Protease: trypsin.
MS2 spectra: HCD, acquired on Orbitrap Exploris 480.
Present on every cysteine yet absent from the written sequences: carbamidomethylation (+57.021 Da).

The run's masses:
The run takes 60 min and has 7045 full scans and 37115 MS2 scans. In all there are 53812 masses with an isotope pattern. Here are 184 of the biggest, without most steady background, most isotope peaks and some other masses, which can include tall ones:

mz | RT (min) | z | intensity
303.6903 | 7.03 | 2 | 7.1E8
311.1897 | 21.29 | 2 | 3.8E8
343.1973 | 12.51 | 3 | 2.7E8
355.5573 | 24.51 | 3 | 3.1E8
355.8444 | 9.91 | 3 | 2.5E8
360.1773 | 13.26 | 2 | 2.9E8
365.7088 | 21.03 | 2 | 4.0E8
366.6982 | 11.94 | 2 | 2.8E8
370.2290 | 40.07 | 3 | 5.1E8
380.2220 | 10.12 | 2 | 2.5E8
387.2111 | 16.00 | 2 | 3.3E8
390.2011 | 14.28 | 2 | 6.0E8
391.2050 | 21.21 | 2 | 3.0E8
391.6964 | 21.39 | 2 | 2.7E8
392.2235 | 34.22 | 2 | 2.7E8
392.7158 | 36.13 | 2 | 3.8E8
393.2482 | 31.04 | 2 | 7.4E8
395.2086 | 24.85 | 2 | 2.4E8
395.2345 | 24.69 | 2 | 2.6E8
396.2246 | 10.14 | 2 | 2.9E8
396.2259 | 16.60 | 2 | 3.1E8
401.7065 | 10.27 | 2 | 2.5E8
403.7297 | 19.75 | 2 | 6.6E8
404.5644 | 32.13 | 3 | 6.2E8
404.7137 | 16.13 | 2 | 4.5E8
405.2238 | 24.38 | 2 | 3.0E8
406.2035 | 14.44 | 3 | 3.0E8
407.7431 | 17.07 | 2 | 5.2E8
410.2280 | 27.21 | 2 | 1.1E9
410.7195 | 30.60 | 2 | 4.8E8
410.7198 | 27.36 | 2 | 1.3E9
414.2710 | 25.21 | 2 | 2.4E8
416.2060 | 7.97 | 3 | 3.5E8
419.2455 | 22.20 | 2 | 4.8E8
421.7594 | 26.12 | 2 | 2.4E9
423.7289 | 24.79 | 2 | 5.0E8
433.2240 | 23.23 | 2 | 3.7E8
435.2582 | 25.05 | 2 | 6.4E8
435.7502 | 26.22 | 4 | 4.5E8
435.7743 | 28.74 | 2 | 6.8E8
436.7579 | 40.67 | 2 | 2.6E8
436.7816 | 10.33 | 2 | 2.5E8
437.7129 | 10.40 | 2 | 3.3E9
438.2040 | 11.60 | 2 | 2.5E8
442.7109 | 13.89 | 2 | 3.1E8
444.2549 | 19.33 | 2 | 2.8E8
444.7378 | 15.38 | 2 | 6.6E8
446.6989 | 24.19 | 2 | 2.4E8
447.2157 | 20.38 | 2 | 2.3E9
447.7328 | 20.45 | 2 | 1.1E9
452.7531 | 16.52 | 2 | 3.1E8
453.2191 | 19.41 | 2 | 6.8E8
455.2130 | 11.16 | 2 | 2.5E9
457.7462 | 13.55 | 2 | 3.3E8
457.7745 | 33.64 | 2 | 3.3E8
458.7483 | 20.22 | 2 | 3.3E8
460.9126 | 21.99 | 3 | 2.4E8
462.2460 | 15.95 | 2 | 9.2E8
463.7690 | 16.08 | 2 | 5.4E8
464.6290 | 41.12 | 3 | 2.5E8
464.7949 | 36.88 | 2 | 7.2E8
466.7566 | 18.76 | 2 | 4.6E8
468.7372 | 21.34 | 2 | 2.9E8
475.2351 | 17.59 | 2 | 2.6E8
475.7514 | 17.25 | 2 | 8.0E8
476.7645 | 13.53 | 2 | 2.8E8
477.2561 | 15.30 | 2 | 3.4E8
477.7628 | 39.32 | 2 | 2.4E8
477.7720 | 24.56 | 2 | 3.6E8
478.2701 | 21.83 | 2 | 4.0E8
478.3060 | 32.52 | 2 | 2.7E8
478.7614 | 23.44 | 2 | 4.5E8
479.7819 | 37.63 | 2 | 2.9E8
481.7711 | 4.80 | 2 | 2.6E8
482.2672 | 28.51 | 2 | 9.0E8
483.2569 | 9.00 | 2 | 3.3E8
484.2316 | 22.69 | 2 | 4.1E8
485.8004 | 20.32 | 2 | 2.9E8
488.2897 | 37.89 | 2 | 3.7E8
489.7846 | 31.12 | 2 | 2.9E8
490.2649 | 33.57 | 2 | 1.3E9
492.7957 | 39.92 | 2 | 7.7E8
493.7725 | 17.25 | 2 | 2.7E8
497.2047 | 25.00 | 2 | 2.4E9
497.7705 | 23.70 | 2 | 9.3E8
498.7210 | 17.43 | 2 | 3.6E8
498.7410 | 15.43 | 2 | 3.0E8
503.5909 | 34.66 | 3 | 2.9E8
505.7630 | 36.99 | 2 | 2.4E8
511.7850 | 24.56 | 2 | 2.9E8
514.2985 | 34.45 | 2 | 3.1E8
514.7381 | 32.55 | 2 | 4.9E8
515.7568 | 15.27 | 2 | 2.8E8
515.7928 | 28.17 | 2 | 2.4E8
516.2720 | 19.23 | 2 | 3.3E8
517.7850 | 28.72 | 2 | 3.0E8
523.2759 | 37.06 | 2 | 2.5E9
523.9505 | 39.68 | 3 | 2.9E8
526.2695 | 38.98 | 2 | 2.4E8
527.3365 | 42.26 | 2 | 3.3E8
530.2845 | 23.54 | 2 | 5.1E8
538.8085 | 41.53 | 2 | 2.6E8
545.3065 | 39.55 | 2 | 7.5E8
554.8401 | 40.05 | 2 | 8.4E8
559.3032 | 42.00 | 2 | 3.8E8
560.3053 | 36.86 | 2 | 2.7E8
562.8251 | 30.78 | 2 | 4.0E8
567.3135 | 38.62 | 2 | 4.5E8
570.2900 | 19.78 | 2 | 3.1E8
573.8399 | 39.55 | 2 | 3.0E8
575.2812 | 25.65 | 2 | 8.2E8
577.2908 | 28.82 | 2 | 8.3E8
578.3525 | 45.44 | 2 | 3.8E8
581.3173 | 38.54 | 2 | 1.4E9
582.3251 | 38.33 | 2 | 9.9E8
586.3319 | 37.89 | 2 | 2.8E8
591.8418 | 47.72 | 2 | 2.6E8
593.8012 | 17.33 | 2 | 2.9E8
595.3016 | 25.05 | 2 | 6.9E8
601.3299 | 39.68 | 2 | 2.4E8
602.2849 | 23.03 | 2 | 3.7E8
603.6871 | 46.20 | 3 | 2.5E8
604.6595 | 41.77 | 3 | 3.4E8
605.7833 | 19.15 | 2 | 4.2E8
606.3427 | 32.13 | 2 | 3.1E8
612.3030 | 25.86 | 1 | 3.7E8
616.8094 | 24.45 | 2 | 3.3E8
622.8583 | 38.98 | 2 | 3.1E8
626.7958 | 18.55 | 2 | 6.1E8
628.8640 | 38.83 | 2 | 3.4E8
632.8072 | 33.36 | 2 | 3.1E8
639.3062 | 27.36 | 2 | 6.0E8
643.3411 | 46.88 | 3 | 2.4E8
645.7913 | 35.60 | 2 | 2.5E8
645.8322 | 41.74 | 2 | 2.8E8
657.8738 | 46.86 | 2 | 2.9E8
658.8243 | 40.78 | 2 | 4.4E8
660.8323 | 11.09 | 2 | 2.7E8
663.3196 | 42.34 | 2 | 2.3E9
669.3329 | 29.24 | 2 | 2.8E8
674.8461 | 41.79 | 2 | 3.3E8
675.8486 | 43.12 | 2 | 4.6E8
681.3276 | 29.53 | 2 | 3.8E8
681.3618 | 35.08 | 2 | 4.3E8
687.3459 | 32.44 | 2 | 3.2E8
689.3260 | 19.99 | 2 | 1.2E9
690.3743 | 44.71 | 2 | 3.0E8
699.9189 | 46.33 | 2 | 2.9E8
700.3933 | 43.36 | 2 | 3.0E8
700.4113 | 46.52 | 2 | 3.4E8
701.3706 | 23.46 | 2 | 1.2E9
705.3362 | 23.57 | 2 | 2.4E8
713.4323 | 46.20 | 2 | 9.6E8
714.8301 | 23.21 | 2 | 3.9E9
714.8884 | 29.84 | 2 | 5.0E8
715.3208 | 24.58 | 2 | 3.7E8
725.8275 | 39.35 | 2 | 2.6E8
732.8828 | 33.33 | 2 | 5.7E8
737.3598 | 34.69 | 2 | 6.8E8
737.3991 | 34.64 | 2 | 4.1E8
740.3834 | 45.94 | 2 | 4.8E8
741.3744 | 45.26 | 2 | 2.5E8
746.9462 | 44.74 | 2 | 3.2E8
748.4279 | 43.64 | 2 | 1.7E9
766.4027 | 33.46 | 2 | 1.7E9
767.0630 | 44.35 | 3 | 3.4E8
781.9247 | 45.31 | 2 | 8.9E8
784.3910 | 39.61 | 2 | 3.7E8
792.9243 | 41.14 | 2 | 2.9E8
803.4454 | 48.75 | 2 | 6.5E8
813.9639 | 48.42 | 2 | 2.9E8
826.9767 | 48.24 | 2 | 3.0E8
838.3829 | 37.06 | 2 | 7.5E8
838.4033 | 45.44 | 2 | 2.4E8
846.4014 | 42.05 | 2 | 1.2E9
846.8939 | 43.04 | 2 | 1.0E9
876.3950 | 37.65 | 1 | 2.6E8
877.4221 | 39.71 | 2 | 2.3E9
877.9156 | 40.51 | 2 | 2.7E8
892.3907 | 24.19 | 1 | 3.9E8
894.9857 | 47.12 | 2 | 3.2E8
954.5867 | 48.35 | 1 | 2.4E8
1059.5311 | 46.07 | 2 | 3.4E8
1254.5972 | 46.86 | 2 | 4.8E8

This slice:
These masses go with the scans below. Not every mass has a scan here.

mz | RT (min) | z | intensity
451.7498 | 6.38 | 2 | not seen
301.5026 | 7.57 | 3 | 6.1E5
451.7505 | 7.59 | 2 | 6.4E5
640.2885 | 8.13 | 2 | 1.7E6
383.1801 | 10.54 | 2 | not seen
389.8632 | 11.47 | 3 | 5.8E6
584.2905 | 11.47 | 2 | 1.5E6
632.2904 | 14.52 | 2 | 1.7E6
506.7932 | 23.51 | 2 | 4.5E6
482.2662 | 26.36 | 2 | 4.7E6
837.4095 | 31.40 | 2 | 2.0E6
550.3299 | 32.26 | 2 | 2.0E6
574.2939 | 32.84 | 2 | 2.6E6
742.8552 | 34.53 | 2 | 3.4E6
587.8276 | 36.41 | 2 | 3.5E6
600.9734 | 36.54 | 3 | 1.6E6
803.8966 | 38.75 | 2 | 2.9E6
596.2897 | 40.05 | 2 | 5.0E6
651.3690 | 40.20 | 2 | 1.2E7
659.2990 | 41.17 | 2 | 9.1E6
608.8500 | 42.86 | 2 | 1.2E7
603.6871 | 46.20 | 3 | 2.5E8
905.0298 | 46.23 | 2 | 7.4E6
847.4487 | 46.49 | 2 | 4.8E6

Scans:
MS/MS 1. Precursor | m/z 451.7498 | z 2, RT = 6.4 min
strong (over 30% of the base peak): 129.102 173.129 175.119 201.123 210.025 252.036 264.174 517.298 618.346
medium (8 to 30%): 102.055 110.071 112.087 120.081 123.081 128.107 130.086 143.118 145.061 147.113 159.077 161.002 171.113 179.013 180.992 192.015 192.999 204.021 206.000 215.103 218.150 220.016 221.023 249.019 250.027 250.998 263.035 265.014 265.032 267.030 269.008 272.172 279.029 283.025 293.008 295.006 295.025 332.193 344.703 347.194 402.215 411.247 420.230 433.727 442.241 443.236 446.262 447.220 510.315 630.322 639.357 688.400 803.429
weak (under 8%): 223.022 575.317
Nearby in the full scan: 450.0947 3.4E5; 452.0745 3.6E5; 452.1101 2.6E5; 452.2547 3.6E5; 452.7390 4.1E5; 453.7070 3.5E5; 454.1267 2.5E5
Assignment: VDLKDGQK, probability 0.90
Fragment matches: 147.113 y1, 332.193 y3, 447.220 y4, 575.317 y5, 688.400 y6, 344.703 y6^2, 803.429 y7, 402.215 y7^2, 215.103 b2, 129.102 y1-H2O, 130.086 y1-NH3, 443.236 p-NH3^2

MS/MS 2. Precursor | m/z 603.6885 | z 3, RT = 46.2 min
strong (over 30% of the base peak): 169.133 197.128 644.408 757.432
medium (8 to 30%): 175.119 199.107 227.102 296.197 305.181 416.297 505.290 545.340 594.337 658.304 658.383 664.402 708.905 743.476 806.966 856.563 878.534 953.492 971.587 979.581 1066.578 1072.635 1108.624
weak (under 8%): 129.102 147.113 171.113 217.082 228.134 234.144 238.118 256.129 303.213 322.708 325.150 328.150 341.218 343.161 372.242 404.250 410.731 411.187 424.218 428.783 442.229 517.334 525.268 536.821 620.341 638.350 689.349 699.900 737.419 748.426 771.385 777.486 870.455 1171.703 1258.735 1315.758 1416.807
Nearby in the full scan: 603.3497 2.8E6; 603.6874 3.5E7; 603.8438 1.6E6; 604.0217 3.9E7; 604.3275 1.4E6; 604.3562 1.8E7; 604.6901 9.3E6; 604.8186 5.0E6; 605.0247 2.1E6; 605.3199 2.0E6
Assignment: VPVPTGSVTDLVVELKR, probability 0.98
Fragment matches: 175.119 y1, 303.213 y2, 416.297 y3, 545.340 y4, 644.408 y5, 322.708 y5^2, 743.476 y6, 372.242 y6^2, 856.563 y7, 428.783 y7^2, 971.587 y8, 1072.635 y9, 536.821 y9^2, 1171.703 y10, 1258.735 y11, 1315.758 y12, 658.383 y12^2, 1416.807 y13, 708.905 y13^2, 757.432 y14^2, 505.290 y14^3, 806.966 y15^2, 197.128 b2, 296.197 b3, 638.350 b7, 737.419 b8, 953.492 b10, 1066.578 b11, 699.900 y13-H2O^2, 748.426 y14-H2O^2, 620.341 b7-H2O, 169.133 a2, 171.113 internal PT-CO, 199.107 internal PT, 217.082 internal TD, 238.118 internal PTG-H2O, 256.129 internal PTG, 343.161 internal PTGS, 442.229 internal PTGSV

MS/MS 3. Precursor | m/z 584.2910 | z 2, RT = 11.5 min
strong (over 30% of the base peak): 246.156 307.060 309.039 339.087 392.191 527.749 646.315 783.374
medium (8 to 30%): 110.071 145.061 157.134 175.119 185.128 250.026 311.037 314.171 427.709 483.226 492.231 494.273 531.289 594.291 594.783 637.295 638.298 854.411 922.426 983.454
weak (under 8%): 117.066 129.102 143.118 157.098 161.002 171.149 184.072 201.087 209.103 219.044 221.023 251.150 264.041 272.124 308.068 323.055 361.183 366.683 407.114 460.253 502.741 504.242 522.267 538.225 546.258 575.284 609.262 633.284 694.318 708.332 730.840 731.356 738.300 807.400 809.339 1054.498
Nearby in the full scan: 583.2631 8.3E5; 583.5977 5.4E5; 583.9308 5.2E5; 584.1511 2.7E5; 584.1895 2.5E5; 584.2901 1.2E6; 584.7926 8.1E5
Assignment: IAEAHDAVDAR, probability 0.99
Fragment matches: 175.119 y1, 246.156 y2, 361.183 y3, 460.253 y4, 531.289 y5, 646.315 y6, 783.374 y7, 392.191 y7^2, 854.411 y8, 427.709 y8^2, 983.454 y9, 492.231 y9^2, 1054.498 y10, 527.749 y10^2, 185.128 b2, 314.171 b3, 522.267 b5, 637.295 b6, 708.332 b7, 807.400 b8, 922.426 b9, 483.226 y9-H2O^2, 157.134 a2, 494.273 a5, 575.284 p-H2O^2, 201.087 internal AE, 209.103 internal AH, 272.124 internal AEA, 110.071 H immonium

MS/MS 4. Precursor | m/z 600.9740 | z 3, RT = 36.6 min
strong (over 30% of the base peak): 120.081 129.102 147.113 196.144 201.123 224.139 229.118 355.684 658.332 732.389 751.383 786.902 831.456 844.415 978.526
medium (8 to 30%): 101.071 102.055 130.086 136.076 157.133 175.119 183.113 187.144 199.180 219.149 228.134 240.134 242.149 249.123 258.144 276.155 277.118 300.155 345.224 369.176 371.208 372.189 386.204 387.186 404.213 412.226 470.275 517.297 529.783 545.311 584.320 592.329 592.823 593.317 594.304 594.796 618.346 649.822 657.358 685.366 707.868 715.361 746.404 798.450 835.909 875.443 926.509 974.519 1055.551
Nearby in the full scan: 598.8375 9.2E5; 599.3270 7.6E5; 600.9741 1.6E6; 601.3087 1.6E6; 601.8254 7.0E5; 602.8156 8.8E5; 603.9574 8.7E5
Assignment: IDASVQELAEERDAVR, probability 0.99
Fragment matches: 175.119 y1, 345.224 y3, 529.783 y9^2, 594.304 y10^2, 658.332 y11^2, 707.868 y12^2, 751.383 y13^2, 786.902 y14^2, 844.415 y15^2, 229.118 b2, 300.155 b3, 387.186 b4, 649.822 y11-NH3^2, 835.909 y15-NH3^2, 369.176 b4-H2O, 201.123 a2, 240.134 internal ASV-H2O, 258.144 internal ASV, 386.204 internal ASVQ, 101.071 Q immonium, 102.055 E immonium

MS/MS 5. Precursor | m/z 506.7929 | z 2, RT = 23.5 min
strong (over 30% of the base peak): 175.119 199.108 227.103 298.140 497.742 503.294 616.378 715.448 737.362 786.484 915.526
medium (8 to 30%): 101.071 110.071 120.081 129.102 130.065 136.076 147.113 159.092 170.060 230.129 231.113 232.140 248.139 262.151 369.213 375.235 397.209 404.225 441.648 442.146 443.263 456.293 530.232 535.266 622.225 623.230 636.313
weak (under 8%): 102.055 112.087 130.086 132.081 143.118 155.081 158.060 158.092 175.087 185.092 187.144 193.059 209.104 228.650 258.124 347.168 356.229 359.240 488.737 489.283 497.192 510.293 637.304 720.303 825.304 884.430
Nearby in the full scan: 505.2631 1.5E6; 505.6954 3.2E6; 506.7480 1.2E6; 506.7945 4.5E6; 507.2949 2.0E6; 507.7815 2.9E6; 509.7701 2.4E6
Assignment: PEAVIVSAAR, probability 0.99
Fragment matches: 175.119 y1, 404.225 y4, 503.294 y5, 616.378 y6, 715.448 y7, 786.484 y8, 915.526 y9, 227.103 b2, 298.140 b3, 397.209 b4, 510.293 b5, 158.092 y1-NH3, 199.108 a2, 369.213 a4, 102.055 E immonium, 112.087 R-NH3 immonium

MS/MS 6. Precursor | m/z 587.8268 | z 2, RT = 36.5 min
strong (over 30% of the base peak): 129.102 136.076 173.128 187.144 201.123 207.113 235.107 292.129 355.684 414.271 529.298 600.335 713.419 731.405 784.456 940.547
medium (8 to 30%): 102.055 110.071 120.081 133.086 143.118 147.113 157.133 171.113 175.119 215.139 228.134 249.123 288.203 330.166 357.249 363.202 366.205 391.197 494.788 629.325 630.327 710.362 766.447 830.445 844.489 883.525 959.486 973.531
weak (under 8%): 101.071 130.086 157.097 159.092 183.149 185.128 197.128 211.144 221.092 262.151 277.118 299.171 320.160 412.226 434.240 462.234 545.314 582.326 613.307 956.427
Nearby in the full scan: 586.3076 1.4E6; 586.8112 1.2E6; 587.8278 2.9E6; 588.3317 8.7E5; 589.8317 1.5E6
Assignment: AYGVAIADGPLK, probability 0.99
Fragment matches: 147.113 y1, 357.249 y3, 414.271 y4, 529.298 y5, 600.335 y6, 713.419 y7, 784.456 y8, 883.525 y9, 940.547 y10, 235.107 b2, 292.129 b3, 391.197 b4, 462.234 b5, 129.102 y1-H2O, 130.086 y1-NH3, 582.326 y6-H2O, 766.447 y8-H2O, 207.113 a2, 363.202 a4, 434.240 a5, 143.118 internal VA-CO, 157.097 internal GV, 157.133 internal AI-CO, 171.113 internal VA, 183.149 internal PL-CO, 185.128 internal AI, 211.144 internal PL, 221.092 internal YG, 228.134 internal GVA, 320.160 internal YGV, 136.076 Y immonium

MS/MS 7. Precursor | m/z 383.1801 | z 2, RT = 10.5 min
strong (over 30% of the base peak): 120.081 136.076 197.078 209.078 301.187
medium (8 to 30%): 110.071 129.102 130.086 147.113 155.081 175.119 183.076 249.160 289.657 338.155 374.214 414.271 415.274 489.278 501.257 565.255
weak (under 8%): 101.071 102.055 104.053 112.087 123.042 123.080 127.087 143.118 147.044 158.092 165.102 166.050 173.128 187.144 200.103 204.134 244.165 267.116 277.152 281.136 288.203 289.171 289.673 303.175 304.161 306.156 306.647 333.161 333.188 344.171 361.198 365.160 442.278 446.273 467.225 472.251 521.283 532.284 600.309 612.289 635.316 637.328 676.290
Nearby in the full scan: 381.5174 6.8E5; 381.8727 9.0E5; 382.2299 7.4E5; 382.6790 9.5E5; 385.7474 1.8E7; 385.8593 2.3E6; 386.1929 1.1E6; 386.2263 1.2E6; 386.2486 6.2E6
Assignment: unassigned

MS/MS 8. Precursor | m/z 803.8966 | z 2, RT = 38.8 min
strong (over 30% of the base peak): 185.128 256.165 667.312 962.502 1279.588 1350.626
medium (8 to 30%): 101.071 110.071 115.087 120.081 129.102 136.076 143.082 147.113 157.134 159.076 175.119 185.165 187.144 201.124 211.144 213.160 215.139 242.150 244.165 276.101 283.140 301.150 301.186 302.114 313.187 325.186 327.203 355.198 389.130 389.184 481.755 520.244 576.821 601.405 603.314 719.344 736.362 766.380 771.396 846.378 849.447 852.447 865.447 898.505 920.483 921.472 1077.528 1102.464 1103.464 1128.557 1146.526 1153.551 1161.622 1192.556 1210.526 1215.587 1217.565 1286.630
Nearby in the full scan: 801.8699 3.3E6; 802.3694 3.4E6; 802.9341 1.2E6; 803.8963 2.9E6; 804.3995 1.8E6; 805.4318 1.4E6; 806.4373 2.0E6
Assignment: AAIASDDPVVFM[Oxidation]EPK at M+1, probability 0.99
Fragment matches: 147.113 y1, 244.165 y2, 520.244 y4, 667.312 y5, 766.380 y6, 865.447 y7, 962.502 y8, 481.755 y8^2, 1077.528 y9, 1192.556 y10, 1279.588 y11, 1350.626 y12, 143.082 b2, 256.165 b3, 327.203 b4, 129.102 y1-H2O, 355.198 y3-H2O, 603.314 y5-CH4SO, 898.505 y8-CH4SO, 1128.557 y10-CH4SO, 1215.587 y11-CH4SO, 1286.630 y12-CH4SO, 921.472 b10-H2O, 115.087 a2, 771.396 p-CH4SO^2, 157.134 internal AI-CO, 159.076 internal AS, 185.128 internal AI, 389.130 internal ASDD, 719.344 internal PVVFM[Oxidation]E, 120.081 F immonium

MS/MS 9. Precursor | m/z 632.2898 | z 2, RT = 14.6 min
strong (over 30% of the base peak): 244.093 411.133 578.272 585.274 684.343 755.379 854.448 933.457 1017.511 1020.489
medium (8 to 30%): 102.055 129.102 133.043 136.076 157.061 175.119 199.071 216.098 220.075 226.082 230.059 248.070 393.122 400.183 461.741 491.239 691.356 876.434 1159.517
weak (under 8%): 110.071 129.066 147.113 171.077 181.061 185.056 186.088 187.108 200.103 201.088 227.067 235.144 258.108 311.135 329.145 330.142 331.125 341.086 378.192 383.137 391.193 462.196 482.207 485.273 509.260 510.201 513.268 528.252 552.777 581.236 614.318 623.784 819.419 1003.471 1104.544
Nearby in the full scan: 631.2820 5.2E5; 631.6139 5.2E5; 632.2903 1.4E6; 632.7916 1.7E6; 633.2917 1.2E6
Assignment: NESGGQISGQMR, probability 0.99
Fragment matches: 175.119 y1, 491.239 y4, 578.272 y5, 691.356 y6, 819.419 y7, 876.434 y8, 933.457 y9, 1020.489 y10, 244.093 b2, 331.125 b3, 1003.471 y10-NH3, 226.082 b2-H2O, 227.067 b2-NH3, 216.098 a2, 623.784 p-NH3^2, 330.142 internal SGGQ, 102.055 E immonium

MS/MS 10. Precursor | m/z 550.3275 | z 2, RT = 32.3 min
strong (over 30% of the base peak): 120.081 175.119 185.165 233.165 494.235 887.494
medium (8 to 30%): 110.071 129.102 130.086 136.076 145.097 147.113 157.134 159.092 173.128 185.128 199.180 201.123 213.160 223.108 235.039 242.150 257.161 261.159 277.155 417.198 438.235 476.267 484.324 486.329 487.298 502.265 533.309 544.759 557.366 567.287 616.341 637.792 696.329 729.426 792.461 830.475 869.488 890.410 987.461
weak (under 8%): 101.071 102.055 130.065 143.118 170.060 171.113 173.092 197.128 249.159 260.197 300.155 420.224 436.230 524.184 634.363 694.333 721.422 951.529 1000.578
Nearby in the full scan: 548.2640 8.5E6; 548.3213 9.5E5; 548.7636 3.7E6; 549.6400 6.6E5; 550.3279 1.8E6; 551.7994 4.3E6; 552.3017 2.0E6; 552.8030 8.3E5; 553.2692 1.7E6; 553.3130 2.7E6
Assignment: VIGTIEAIQR, probability 0.99
Fragment matches: 175.119 y1, 487.298 y4, 616.341 y5, 729.426 y6, 830.475 y7, 887.494 y8, 1000.578 y9, 213.160 b2, 869.488 y8-H2O, 185.165 a2, 101.071 Q immonium, 102.055 E immonium

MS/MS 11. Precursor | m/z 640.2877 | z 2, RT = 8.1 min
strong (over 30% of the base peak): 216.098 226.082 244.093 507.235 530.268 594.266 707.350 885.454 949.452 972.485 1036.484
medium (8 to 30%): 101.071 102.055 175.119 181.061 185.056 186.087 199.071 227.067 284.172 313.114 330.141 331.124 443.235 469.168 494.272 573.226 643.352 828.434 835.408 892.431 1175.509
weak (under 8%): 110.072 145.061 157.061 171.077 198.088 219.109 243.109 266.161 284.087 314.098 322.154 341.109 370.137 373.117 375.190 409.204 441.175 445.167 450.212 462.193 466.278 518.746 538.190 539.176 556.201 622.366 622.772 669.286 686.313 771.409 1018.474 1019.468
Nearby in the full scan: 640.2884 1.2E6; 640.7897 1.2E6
Compared with scan 9, the neutral mass is about 16.00 Da heavier. Recurring here: that scan's b2, b3 and y1. Shifted by that mass: scan 9's y4 to 507.235, y5 to 594.266, y6 to 707.350, y7 to 835.408, y8 to 892.431.
Assignment: NESGGQISGQM[Oxidation]R, probability 0.99
Fragment matches: 175.119 y1, 322.154 y2, 450.212 y3, 507.235 y4, 594.266 y5, 707.350 y6, 835.408 y7, 892.431 y8, 949.452 y9, 1036.484 y10, 518.746 y10^2, 244.093 b2, 331.124 b3, 445.167 b5, 573.226 b6, 686.313 b7, 443.235 y4-CH4SO, 530.268 y5-CH4SO, 643.352 y6-CH4SO, 771.409 y7-CH4SO, 409.204 y7-H2O^2, 828.434 y8-CH4SO, 885.454 y9-CH4SO, 972.485 y10-CH4SO, 1018.474 y10-H2O, 226.082 b2-H2O, 227.067 b2-NH3, 313.114 b3-H2O, 314.098 b3-NH3, 370.137 b4-H2O, 556.201 b6-NH3, 669.286 b7-NH3, 216.098 a2, 145.061 internal SG, 186.087 internal GQ, 243.109 internal GGQ, 330.141 internal SGGQ, 101.071 Q immonium, 102.055 E immonium

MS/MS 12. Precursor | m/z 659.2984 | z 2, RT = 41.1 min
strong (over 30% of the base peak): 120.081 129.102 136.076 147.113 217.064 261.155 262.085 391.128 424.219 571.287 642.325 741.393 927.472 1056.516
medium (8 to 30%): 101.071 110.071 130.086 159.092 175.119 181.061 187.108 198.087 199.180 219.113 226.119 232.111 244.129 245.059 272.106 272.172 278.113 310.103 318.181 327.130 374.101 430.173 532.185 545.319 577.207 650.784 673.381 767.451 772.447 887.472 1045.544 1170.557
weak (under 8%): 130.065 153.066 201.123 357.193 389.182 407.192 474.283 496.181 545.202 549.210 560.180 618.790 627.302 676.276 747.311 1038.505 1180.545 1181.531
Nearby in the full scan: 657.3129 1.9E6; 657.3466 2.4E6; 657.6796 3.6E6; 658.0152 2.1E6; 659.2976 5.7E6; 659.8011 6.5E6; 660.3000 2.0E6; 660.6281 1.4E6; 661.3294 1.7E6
Assignment: M[Oxidation]NEWVAFYNK, probability 0.99
Fragment matches: 147.113 y1, 261.155 y2, 424.219 y3, 571.287 y4, 642.325 y5, 741.393 y6, 927.472 y7, 1056.516 y8, 1170.557 y9, 262.085 b2, 391.128 b3, 577.207 b4, 676.276 b5, 747.311 b6, 129.102 y1-H2O, 130.086 y1-NH3, 244.129 y2-NH3, 407.192 y3-NH3, 1038.505 y8-H2O, 198.087 b2-CH4SO, 245.059 b2-NH3, 327.130 b3-CH4SO, 374.101 b3-NH3, 560.180 b4-NH3, 549.210 a4, 627.302 p-CH4SO^2, 650.784 p-NH3^2, 219.113 internal AF, 278.113 internal YN, 318.181 internal VAF, 357.193 internal WVA, 430.173 internal NEW, 120.081 F immonium, 136.076 Y immonium, 159.092 W immonium

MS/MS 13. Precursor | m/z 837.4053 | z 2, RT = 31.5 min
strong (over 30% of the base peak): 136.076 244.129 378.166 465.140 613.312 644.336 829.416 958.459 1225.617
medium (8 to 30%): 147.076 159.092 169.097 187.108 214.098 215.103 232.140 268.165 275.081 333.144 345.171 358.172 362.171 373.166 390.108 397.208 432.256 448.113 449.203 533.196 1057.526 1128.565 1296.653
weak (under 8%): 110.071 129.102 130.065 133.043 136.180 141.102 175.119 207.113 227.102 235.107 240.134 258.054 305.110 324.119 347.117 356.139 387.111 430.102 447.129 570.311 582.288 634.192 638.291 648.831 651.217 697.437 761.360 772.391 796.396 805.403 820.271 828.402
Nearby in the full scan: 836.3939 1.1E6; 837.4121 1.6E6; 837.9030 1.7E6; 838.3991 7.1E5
Assignment: DVYAPAVEGQPDTVGR, probability 0.90
Fragment matches: 175.119 y1, 232.140 y2, 432.256 y4, 644.336 y6, 772.391 y7, 829.416 y8, 958.459 y9, 1057.526 y10, 1128.565 y11, 1225.617 y12, 613.312 y12^2, 1296.653 y13, 648.831 y13^2, 215.103 b2, 378.166 b3, 449.203 b4, 187.108 a2, 828.402 p-H2O^2, 141.102 internal AP-CO, 169.097 internal AP, 207.113 internal YA-CO, 235.107 internal YA, 240.134 internal APA, 268.165 internal PAV, 397.208 internal PAVE, 582.288 internal PAVEGQ, 136.076 Y immonium

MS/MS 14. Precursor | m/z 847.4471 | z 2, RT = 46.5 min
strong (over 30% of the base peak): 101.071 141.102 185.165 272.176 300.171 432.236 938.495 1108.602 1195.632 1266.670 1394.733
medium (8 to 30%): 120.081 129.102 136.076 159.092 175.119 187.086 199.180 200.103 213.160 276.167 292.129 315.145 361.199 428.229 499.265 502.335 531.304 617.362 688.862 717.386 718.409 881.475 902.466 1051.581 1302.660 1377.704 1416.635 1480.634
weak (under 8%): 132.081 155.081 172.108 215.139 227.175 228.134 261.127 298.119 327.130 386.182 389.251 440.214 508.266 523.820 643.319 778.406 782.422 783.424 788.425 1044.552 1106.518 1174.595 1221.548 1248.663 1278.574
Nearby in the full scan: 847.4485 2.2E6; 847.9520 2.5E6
Assignment: LWQASGLGYTDLITR, probability 0.99
Fragment matches: 175.119 y1, 276.167 y2, 389.251 y3, 502.335 y4, 617.362 y5, 718.409 y6, 881.475 y7, 938.495 y8, 1051.581 y9, 1108.602 y10, 1195.632 y11, 1266.670 y12, 1394.733 y13, 300.171 b2, 428.229 b3, 499.265 b4, 643.319 b6, 432.236 y7-H2O^2, 1248.663 y12-H2O, 1377.704 y13-NH3, 688.862 y13-H2O^2, 272.176 a2, 172.108 internal QA-CO, 199.180 internal LI-CO, 200.103 internal QA, 215.139 internal IT, 227.175 internal LI, 228.134 internal GLG, 315.145 internal WQ, 386.182 internal WQA, 101.071 Q immonium, 136.076 Y immonium, 159.092 W immonium

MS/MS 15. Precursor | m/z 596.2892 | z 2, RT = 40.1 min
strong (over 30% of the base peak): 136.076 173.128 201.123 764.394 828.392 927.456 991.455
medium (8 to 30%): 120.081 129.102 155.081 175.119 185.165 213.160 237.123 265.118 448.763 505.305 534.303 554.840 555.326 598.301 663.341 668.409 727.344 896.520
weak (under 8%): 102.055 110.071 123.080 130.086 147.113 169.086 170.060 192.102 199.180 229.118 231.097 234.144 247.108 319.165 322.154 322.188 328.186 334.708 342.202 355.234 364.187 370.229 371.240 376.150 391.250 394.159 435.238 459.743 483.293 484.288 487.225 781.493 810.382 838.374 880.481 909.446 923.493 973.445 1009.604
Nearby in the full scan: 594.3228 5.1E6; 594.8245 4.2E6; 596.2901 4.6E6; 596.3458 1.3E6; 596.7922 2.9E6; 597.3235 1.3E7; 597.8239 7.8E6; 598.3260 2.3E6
Assignment: TVYTEYLM[Oxidation]R, probability 0.99
Fragment matches: 175.119 y1, 322.154 y2, 435.238 y3, 598.301 y4, 727.344 y5, 828.392 y6, 991.455 y7, 201.123 b2, 364.187 b3, 371.240 y3-CH4SO, 534.303 y4-CH4SO, 663.341 y5-CH4SO, 764.394 y6-CH4SO, 810.382 y6-H2O, 927.456 y7-CH4SO, 973.445 y7-H2O, 487.225 y7-H2O^2, 173.128 a2, 231.097 internal TE, 237.123 internal YT-CO, 247.108 internal YT-H2O, 265.118 internal YT, 376.150 internal YTE-H2O, 394.159 internal YTE, 102.055 E immonium, 136.076 Y immonium

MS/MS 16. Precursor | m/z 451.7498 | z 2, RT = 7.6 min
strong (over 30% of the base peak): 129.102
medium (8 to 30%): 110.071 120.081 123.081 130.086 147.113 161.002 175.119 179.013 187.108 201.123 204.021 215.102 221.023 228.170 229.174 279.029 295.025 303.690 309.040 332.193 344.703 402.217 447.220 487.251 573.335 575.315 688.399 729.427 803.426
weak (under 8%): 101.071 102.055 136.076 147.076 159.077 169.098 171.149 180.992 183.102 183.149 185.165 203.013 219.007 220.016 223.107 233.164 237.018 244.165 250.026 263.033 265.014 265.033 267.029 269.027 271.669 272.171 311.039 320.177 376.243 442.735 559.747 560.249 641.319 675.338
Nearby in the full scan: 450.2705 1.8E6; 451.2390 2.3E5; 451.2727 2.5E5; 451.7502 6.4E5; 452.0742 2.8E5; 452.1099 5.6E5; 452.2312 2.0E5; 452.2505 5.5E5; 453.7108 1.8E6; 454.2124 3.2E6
The same precursor as scan 1. Recurring here: scan 1's y1, y3, y4, y5, y6, y6^2, y7 and y7^2.
Assignment: VDLKDGQK, probability 0.99
Fragment matches: 147.113 y1, 332.193 y3, 447.220 y4, 575.315 y5, 688.399 y6, 344.703 y6^2, 803.426 y7, 402.217 y7^2, 215.102 b2, 129.102 y1-H2O, 130.086 y1-NH3, 187.108 a2, 101.071 Q immonium

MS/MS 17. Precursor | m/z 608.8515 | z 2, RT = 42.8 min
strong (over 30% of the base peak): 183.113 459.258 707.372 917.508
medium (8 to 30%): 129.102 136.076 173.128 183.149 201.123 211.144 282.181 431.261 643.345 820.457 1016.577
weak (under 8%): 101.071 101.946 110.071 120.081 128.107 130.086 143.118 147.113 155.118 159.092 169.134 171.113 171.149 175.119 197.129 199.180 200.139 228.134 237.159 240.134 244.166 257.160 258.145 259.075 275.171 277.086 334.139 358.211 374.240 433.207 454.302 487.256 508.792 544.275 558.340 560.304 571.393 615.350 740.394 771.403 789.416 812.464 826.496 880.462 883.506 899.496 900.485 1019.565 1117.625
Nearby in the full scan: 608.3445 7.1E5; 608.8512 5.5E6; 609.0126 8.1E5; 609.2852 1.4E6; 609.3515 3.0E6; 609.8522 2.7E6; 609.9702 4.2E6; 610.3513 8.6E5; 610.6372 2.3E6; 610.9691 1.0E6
Assignment: VTVPLFEGVQK, probability 0.99
Fragment matches: 147.113 y1, 275.171 y2, 374.240 y3, 431.261 y4, 560.304 y5, 707.372 y6, 820.457 y7, 917.508 y8, 459.258 y8^2, 1016.577 y9, 508.792 y9^2, 1117.625 y10, 201.123 b2, 129.102 y1-H2O, 130.086 y1-NH3, 257.160 y2-H2O, 258.145 y2-NH3, 899.496 y8-H2O, 900.485 y8-NH3, 183.113 b2-H2O, 282.181 b3-H2O, 173.128 a2, 169.134 internal VP-CO, 183.149 internal PL-CO, 197.129 internal VP, 200.139 internal VQ-CO, 211.144 internal PL, 228.134 internal VQ, 334.139 internal FEG, 358.211 internal PLF, 433.207 internal FEGV, 487.256 internal PLFE, 544.275 internal PLFEG, 643.345 internal PLFEGV, 101.071 Q immonium, 120.081 F immonium

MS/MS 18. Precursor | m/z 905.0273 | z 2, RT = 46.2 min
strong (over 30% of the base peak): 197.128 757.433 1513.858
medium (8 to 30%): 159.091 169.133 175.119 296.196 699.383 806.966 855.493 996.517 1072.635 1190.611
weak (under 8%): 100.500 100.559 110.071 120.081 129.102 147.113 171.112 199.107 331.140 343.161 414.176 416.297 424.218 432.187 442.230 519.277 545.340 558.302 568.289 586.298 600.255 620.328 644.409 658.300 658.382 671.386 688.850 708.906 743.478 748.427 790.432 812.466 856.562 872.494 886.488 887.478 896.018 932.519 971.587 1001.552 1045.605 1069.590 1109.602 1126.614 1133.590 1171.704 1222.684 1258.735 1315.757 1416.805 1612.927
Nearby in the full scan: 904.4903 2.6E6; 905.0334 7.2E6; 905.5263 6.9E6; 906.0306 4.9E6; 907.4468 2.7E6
Same neutral mass as scan 2, at another charge and at about the same time. Recurring here: scan 2's y10, y11, y12, y12^2, y13, y13^2, y14^2 and y15^2.
Assignment: VPVPTGSVTDLVVELKR, probability 0.99
Fragment matches: 175.119 y1, 416.297 y3, 545.340 y4, 644.409 y5, 743.478 y6, 856.562 y7, 971.587 y8, 1072.635 y9, 1171.704 y10, 1258.735 y11, 1315.757 y12, 658.382 y12^2, 1416.805 y13, 708.906 y13^2, 1513.858 y14, 757.433 y14^2, 1612.927 y15, 806.966 y15^2, 855.493 y16^2, 197.128 b2, 296.196 b3, 748.427 y14-H2O^2, 169.133 a2, 896.018 p-H2O^2, 171.112 internal PT-CO, 199.107 internal PT, 343.161 internal PTGS, 442.230 internal PTGSV

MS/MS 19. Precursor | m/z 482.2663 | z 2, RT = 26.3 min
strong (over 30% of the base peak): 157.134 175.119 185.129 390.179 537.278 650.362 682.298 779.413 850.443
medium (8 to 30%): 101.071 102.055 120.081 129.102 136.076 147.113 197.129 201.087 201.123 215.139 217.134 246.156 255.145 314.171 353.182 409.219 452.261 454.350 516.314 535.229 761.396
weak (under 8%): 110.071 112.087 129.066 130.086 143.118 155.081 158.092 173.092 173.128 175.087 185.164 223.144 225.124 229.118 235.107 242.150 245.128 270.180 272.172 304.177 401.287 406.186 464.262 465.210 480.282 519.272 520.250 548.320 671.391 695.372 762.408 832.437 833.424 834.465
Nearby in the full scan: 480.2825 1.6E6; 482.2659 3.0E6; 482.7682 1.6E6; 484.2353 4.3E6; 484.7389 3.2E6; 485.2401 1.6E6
Assignment: LAELQYAR, probability 0.99
Fragment matches: 175.119 y1, 246.156 y2, 409.219 y3, 537.278 y4, 650.362 y5, 850.443 y7, 185.129 b2, 314.171 b3, 158.092 y1-NH3, 519.272 y4-H2O, 520.250 y4-NH3, 761.396 y6-H2O, 832.437 y7-H2O, 833.424 y7-NH3, 157.134 a2, 173.092 internal AE-CO, 201.087 internal AE, 235.107 internal YA, 242.150 internal LQ, 101.071 Q immonium, 102.055 E immonium, 112.087 R-NH3 immonium, 136.076 Y immonium

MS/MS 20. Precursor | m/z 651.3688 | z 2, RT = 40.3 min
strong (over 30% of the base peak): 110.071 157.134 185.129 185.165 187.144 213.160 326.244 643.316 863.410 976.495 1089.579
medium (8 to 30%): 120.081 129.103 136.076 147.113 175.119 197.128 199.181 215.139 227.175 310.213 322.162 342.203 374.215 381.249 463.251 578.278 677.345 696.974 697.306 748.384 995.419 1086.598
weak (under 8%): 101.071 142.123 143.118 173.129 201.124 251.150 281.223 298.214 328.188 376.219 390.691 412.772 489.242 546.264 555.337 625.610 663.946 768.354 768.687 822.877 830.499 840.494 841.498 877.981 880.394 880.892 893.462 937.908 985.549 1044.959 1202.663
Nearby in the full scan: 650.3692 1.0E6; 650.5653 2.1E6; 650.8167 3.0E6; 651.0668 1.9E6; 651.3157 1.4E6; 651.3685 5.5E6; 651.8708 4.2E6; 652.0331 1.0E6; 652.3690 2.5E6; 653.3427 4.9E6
Assignment: VIILDAVDSGATK, probability 0.99
Fragment matches: 147.113 y1, 376.219 y4, 463.251 y5, 578.278 y6, 677.345 y7, 748.384 y8, 863.410 y9, 976.495 y10, 1089.579 y11, 1202.663 y12, 213.160 b2, 326.244 b3, 129.103 y1-H2O, 185.165 a2, 199.181 internal II-CO, 227.175 internal II, 342.203 internal ILD

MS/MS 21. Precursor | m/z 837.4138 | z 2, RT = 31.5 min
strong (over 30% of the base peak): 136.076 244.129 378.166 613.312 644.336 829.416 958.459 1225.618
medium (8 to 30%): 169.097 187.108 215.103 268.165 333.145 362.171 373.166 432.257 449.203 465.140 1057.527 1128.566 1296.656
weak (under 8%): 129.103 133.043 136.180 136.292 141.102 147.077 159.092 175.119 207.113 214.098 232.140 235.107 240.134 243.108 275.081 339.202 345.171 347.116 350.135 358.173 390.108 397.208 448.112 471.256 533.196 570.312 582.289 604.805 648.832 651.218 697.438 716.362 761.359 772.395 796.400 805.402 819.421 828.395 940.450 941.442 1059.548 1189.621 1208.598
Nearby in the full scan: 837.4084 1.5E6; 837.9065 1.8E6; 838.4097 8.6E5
Same precursor as scan 13 and at about the same time. The peaks in common include that scan's y8, y9, y10, y11, y12, y12^2, y13 and y13^2.
Assignment: DVYAPAVEGQPDTVGR, probability 0.99
Fragment matches: 175.119 y1, 232.140 y2, 432.257 y4, 644.336 y6, 772.395 y7, 829.416 y8, 958.459 y9, 1057.527 y10, 1128.566 y11, 1225.618 y12, 613.312 y12^2, 1296.656 y13, 648.832 y13^2, 215.103 b2, 378.166 b3, 449.203 b4, 716.362 b7, 940.450 y9-H2O, 1208.598 y12-NH3, 604.805 y12-NH3^2, 187.108 a2, 141.102 internal AP-CO, 169.097 internal AP, 207.113 internal YA-CO, 235.107 internal YA, 240.134 internal APA, 268.165 internal PAV, 339.202 internal APAV, 397.208 internal PAVE, 582.289 internal PAVEGQ, 136.076 Y immonium

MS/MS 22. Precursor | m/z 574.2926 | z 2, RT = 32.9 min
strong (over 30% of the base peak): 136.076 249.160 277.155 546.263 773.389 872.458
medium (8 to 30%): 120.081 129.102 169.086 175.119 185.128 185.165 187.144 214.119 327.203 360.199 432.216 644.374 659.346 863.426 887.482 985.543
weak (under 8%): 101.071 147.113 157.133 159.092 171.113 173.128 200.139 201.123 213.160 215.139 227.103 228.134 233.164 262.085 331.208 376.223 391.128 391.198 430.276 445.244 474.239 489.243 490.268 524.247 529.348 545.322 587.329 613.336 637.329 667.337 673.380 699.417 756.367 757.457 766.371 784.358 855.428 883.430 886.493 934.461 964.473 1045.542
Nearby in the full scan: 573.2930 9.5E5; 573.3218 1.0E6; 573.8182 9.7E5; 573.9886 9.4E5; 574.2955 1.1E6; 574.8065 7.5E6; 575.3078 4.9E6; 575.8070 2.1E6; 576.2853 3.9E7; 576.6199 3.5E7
Assignment: M[Oxidation]NELDVVGVR, probability 0.90
Fragment matches: 175.119 y1, 331.208 y3, 430.276 y4, 529.348 y5, 644.374 y6, 757.457 y7, 886.493 y8, 262.085 b2, 391.128 b3

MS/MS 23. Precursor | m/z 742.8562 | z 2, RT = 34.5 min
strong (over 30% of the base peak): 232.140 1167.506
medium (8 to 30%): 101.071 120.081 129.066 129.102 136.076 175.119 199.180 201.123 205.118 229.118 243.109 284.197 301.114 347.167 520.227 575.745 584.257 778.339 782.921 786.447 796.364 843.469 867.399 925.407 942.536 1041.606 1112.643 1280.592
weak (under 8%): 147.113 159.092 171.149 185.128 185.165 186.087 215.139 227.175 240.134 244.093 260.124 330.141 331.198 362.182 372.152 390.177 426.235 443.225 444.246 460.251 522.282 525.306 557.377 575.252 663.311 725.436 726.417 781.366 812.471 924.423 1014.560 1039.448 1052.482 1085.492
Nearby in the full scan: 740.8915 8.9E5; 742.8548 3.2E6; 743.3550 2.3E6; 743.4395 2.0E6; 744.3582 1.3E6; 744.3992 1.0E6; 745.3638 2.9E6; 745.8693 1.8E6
Assignment: GANFDKYAGQDIVS, probability 0.99
Fragment matches: 205.118 y2, 129.066 b2, 243.109 b3, 390.177 b4, 796.364 b7, 867.399 b8, 924.423 b9, 1052.482 b10, 1167.506 b11, 584.257 b11^2, 1280.592 b12, 575.252 b11-H2O^2, 575.745 b11-NH3^2, 101.071 a2, 362.182 a4, 301.114 internal GQD, 372.152 internal AGQD, 120.081 F immonium, 136.076 Y immonium

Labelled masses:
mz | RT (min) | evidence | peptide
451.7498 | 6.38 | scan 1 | VDLKDGQK
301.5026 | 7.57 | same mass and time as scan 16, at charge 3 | VDLKDGQK
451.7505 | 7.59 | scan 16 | VDLKDGQK
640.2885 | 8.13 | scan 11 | NESGGQISGQM[Oxidation]R
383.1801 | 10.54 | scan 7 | unknown
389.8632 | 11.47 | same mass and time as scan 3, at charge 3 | IAEAHDAVDAR
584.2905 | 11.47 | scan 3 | IAEAHDAVDAR
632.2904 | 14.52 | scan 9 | NESGGQISGQMR
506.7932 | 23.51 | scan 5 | PEAVIVSAAR
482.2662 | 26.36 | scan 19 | LAELQYAR
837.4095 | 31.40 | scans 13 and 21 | DVYAPAVEGQPDTVGR
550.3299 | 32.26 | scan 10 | VIGTIEAIQR
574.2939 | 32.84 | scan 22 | M[Oxidation]NELDVVGVR
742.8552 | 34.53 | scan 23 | GANFDKYAGQDIVS
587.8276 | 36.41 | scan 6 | AYGVAIADGPLK
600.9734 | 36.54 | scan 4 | IDASVQELAEERDAVR
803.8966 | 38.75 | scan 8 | AAIASDDPVVFM[Oxidation]EPK at M+1
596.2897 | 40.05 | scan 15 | TVYTEYLM[Oxidation]R
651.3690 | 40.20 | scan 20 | VIILDAVDSGATK
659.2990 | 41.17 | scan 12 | M[Oxidation]NEWVAFYNK
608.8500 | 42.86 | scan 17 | VTVPLFEGVQK
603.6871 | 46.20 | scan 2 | VPVPTGSVTDLVVELKR
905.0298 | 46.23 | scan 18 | VPVPTGSVTDLVVELKR
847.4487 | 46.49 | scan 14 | LWQASGLGYTDLITR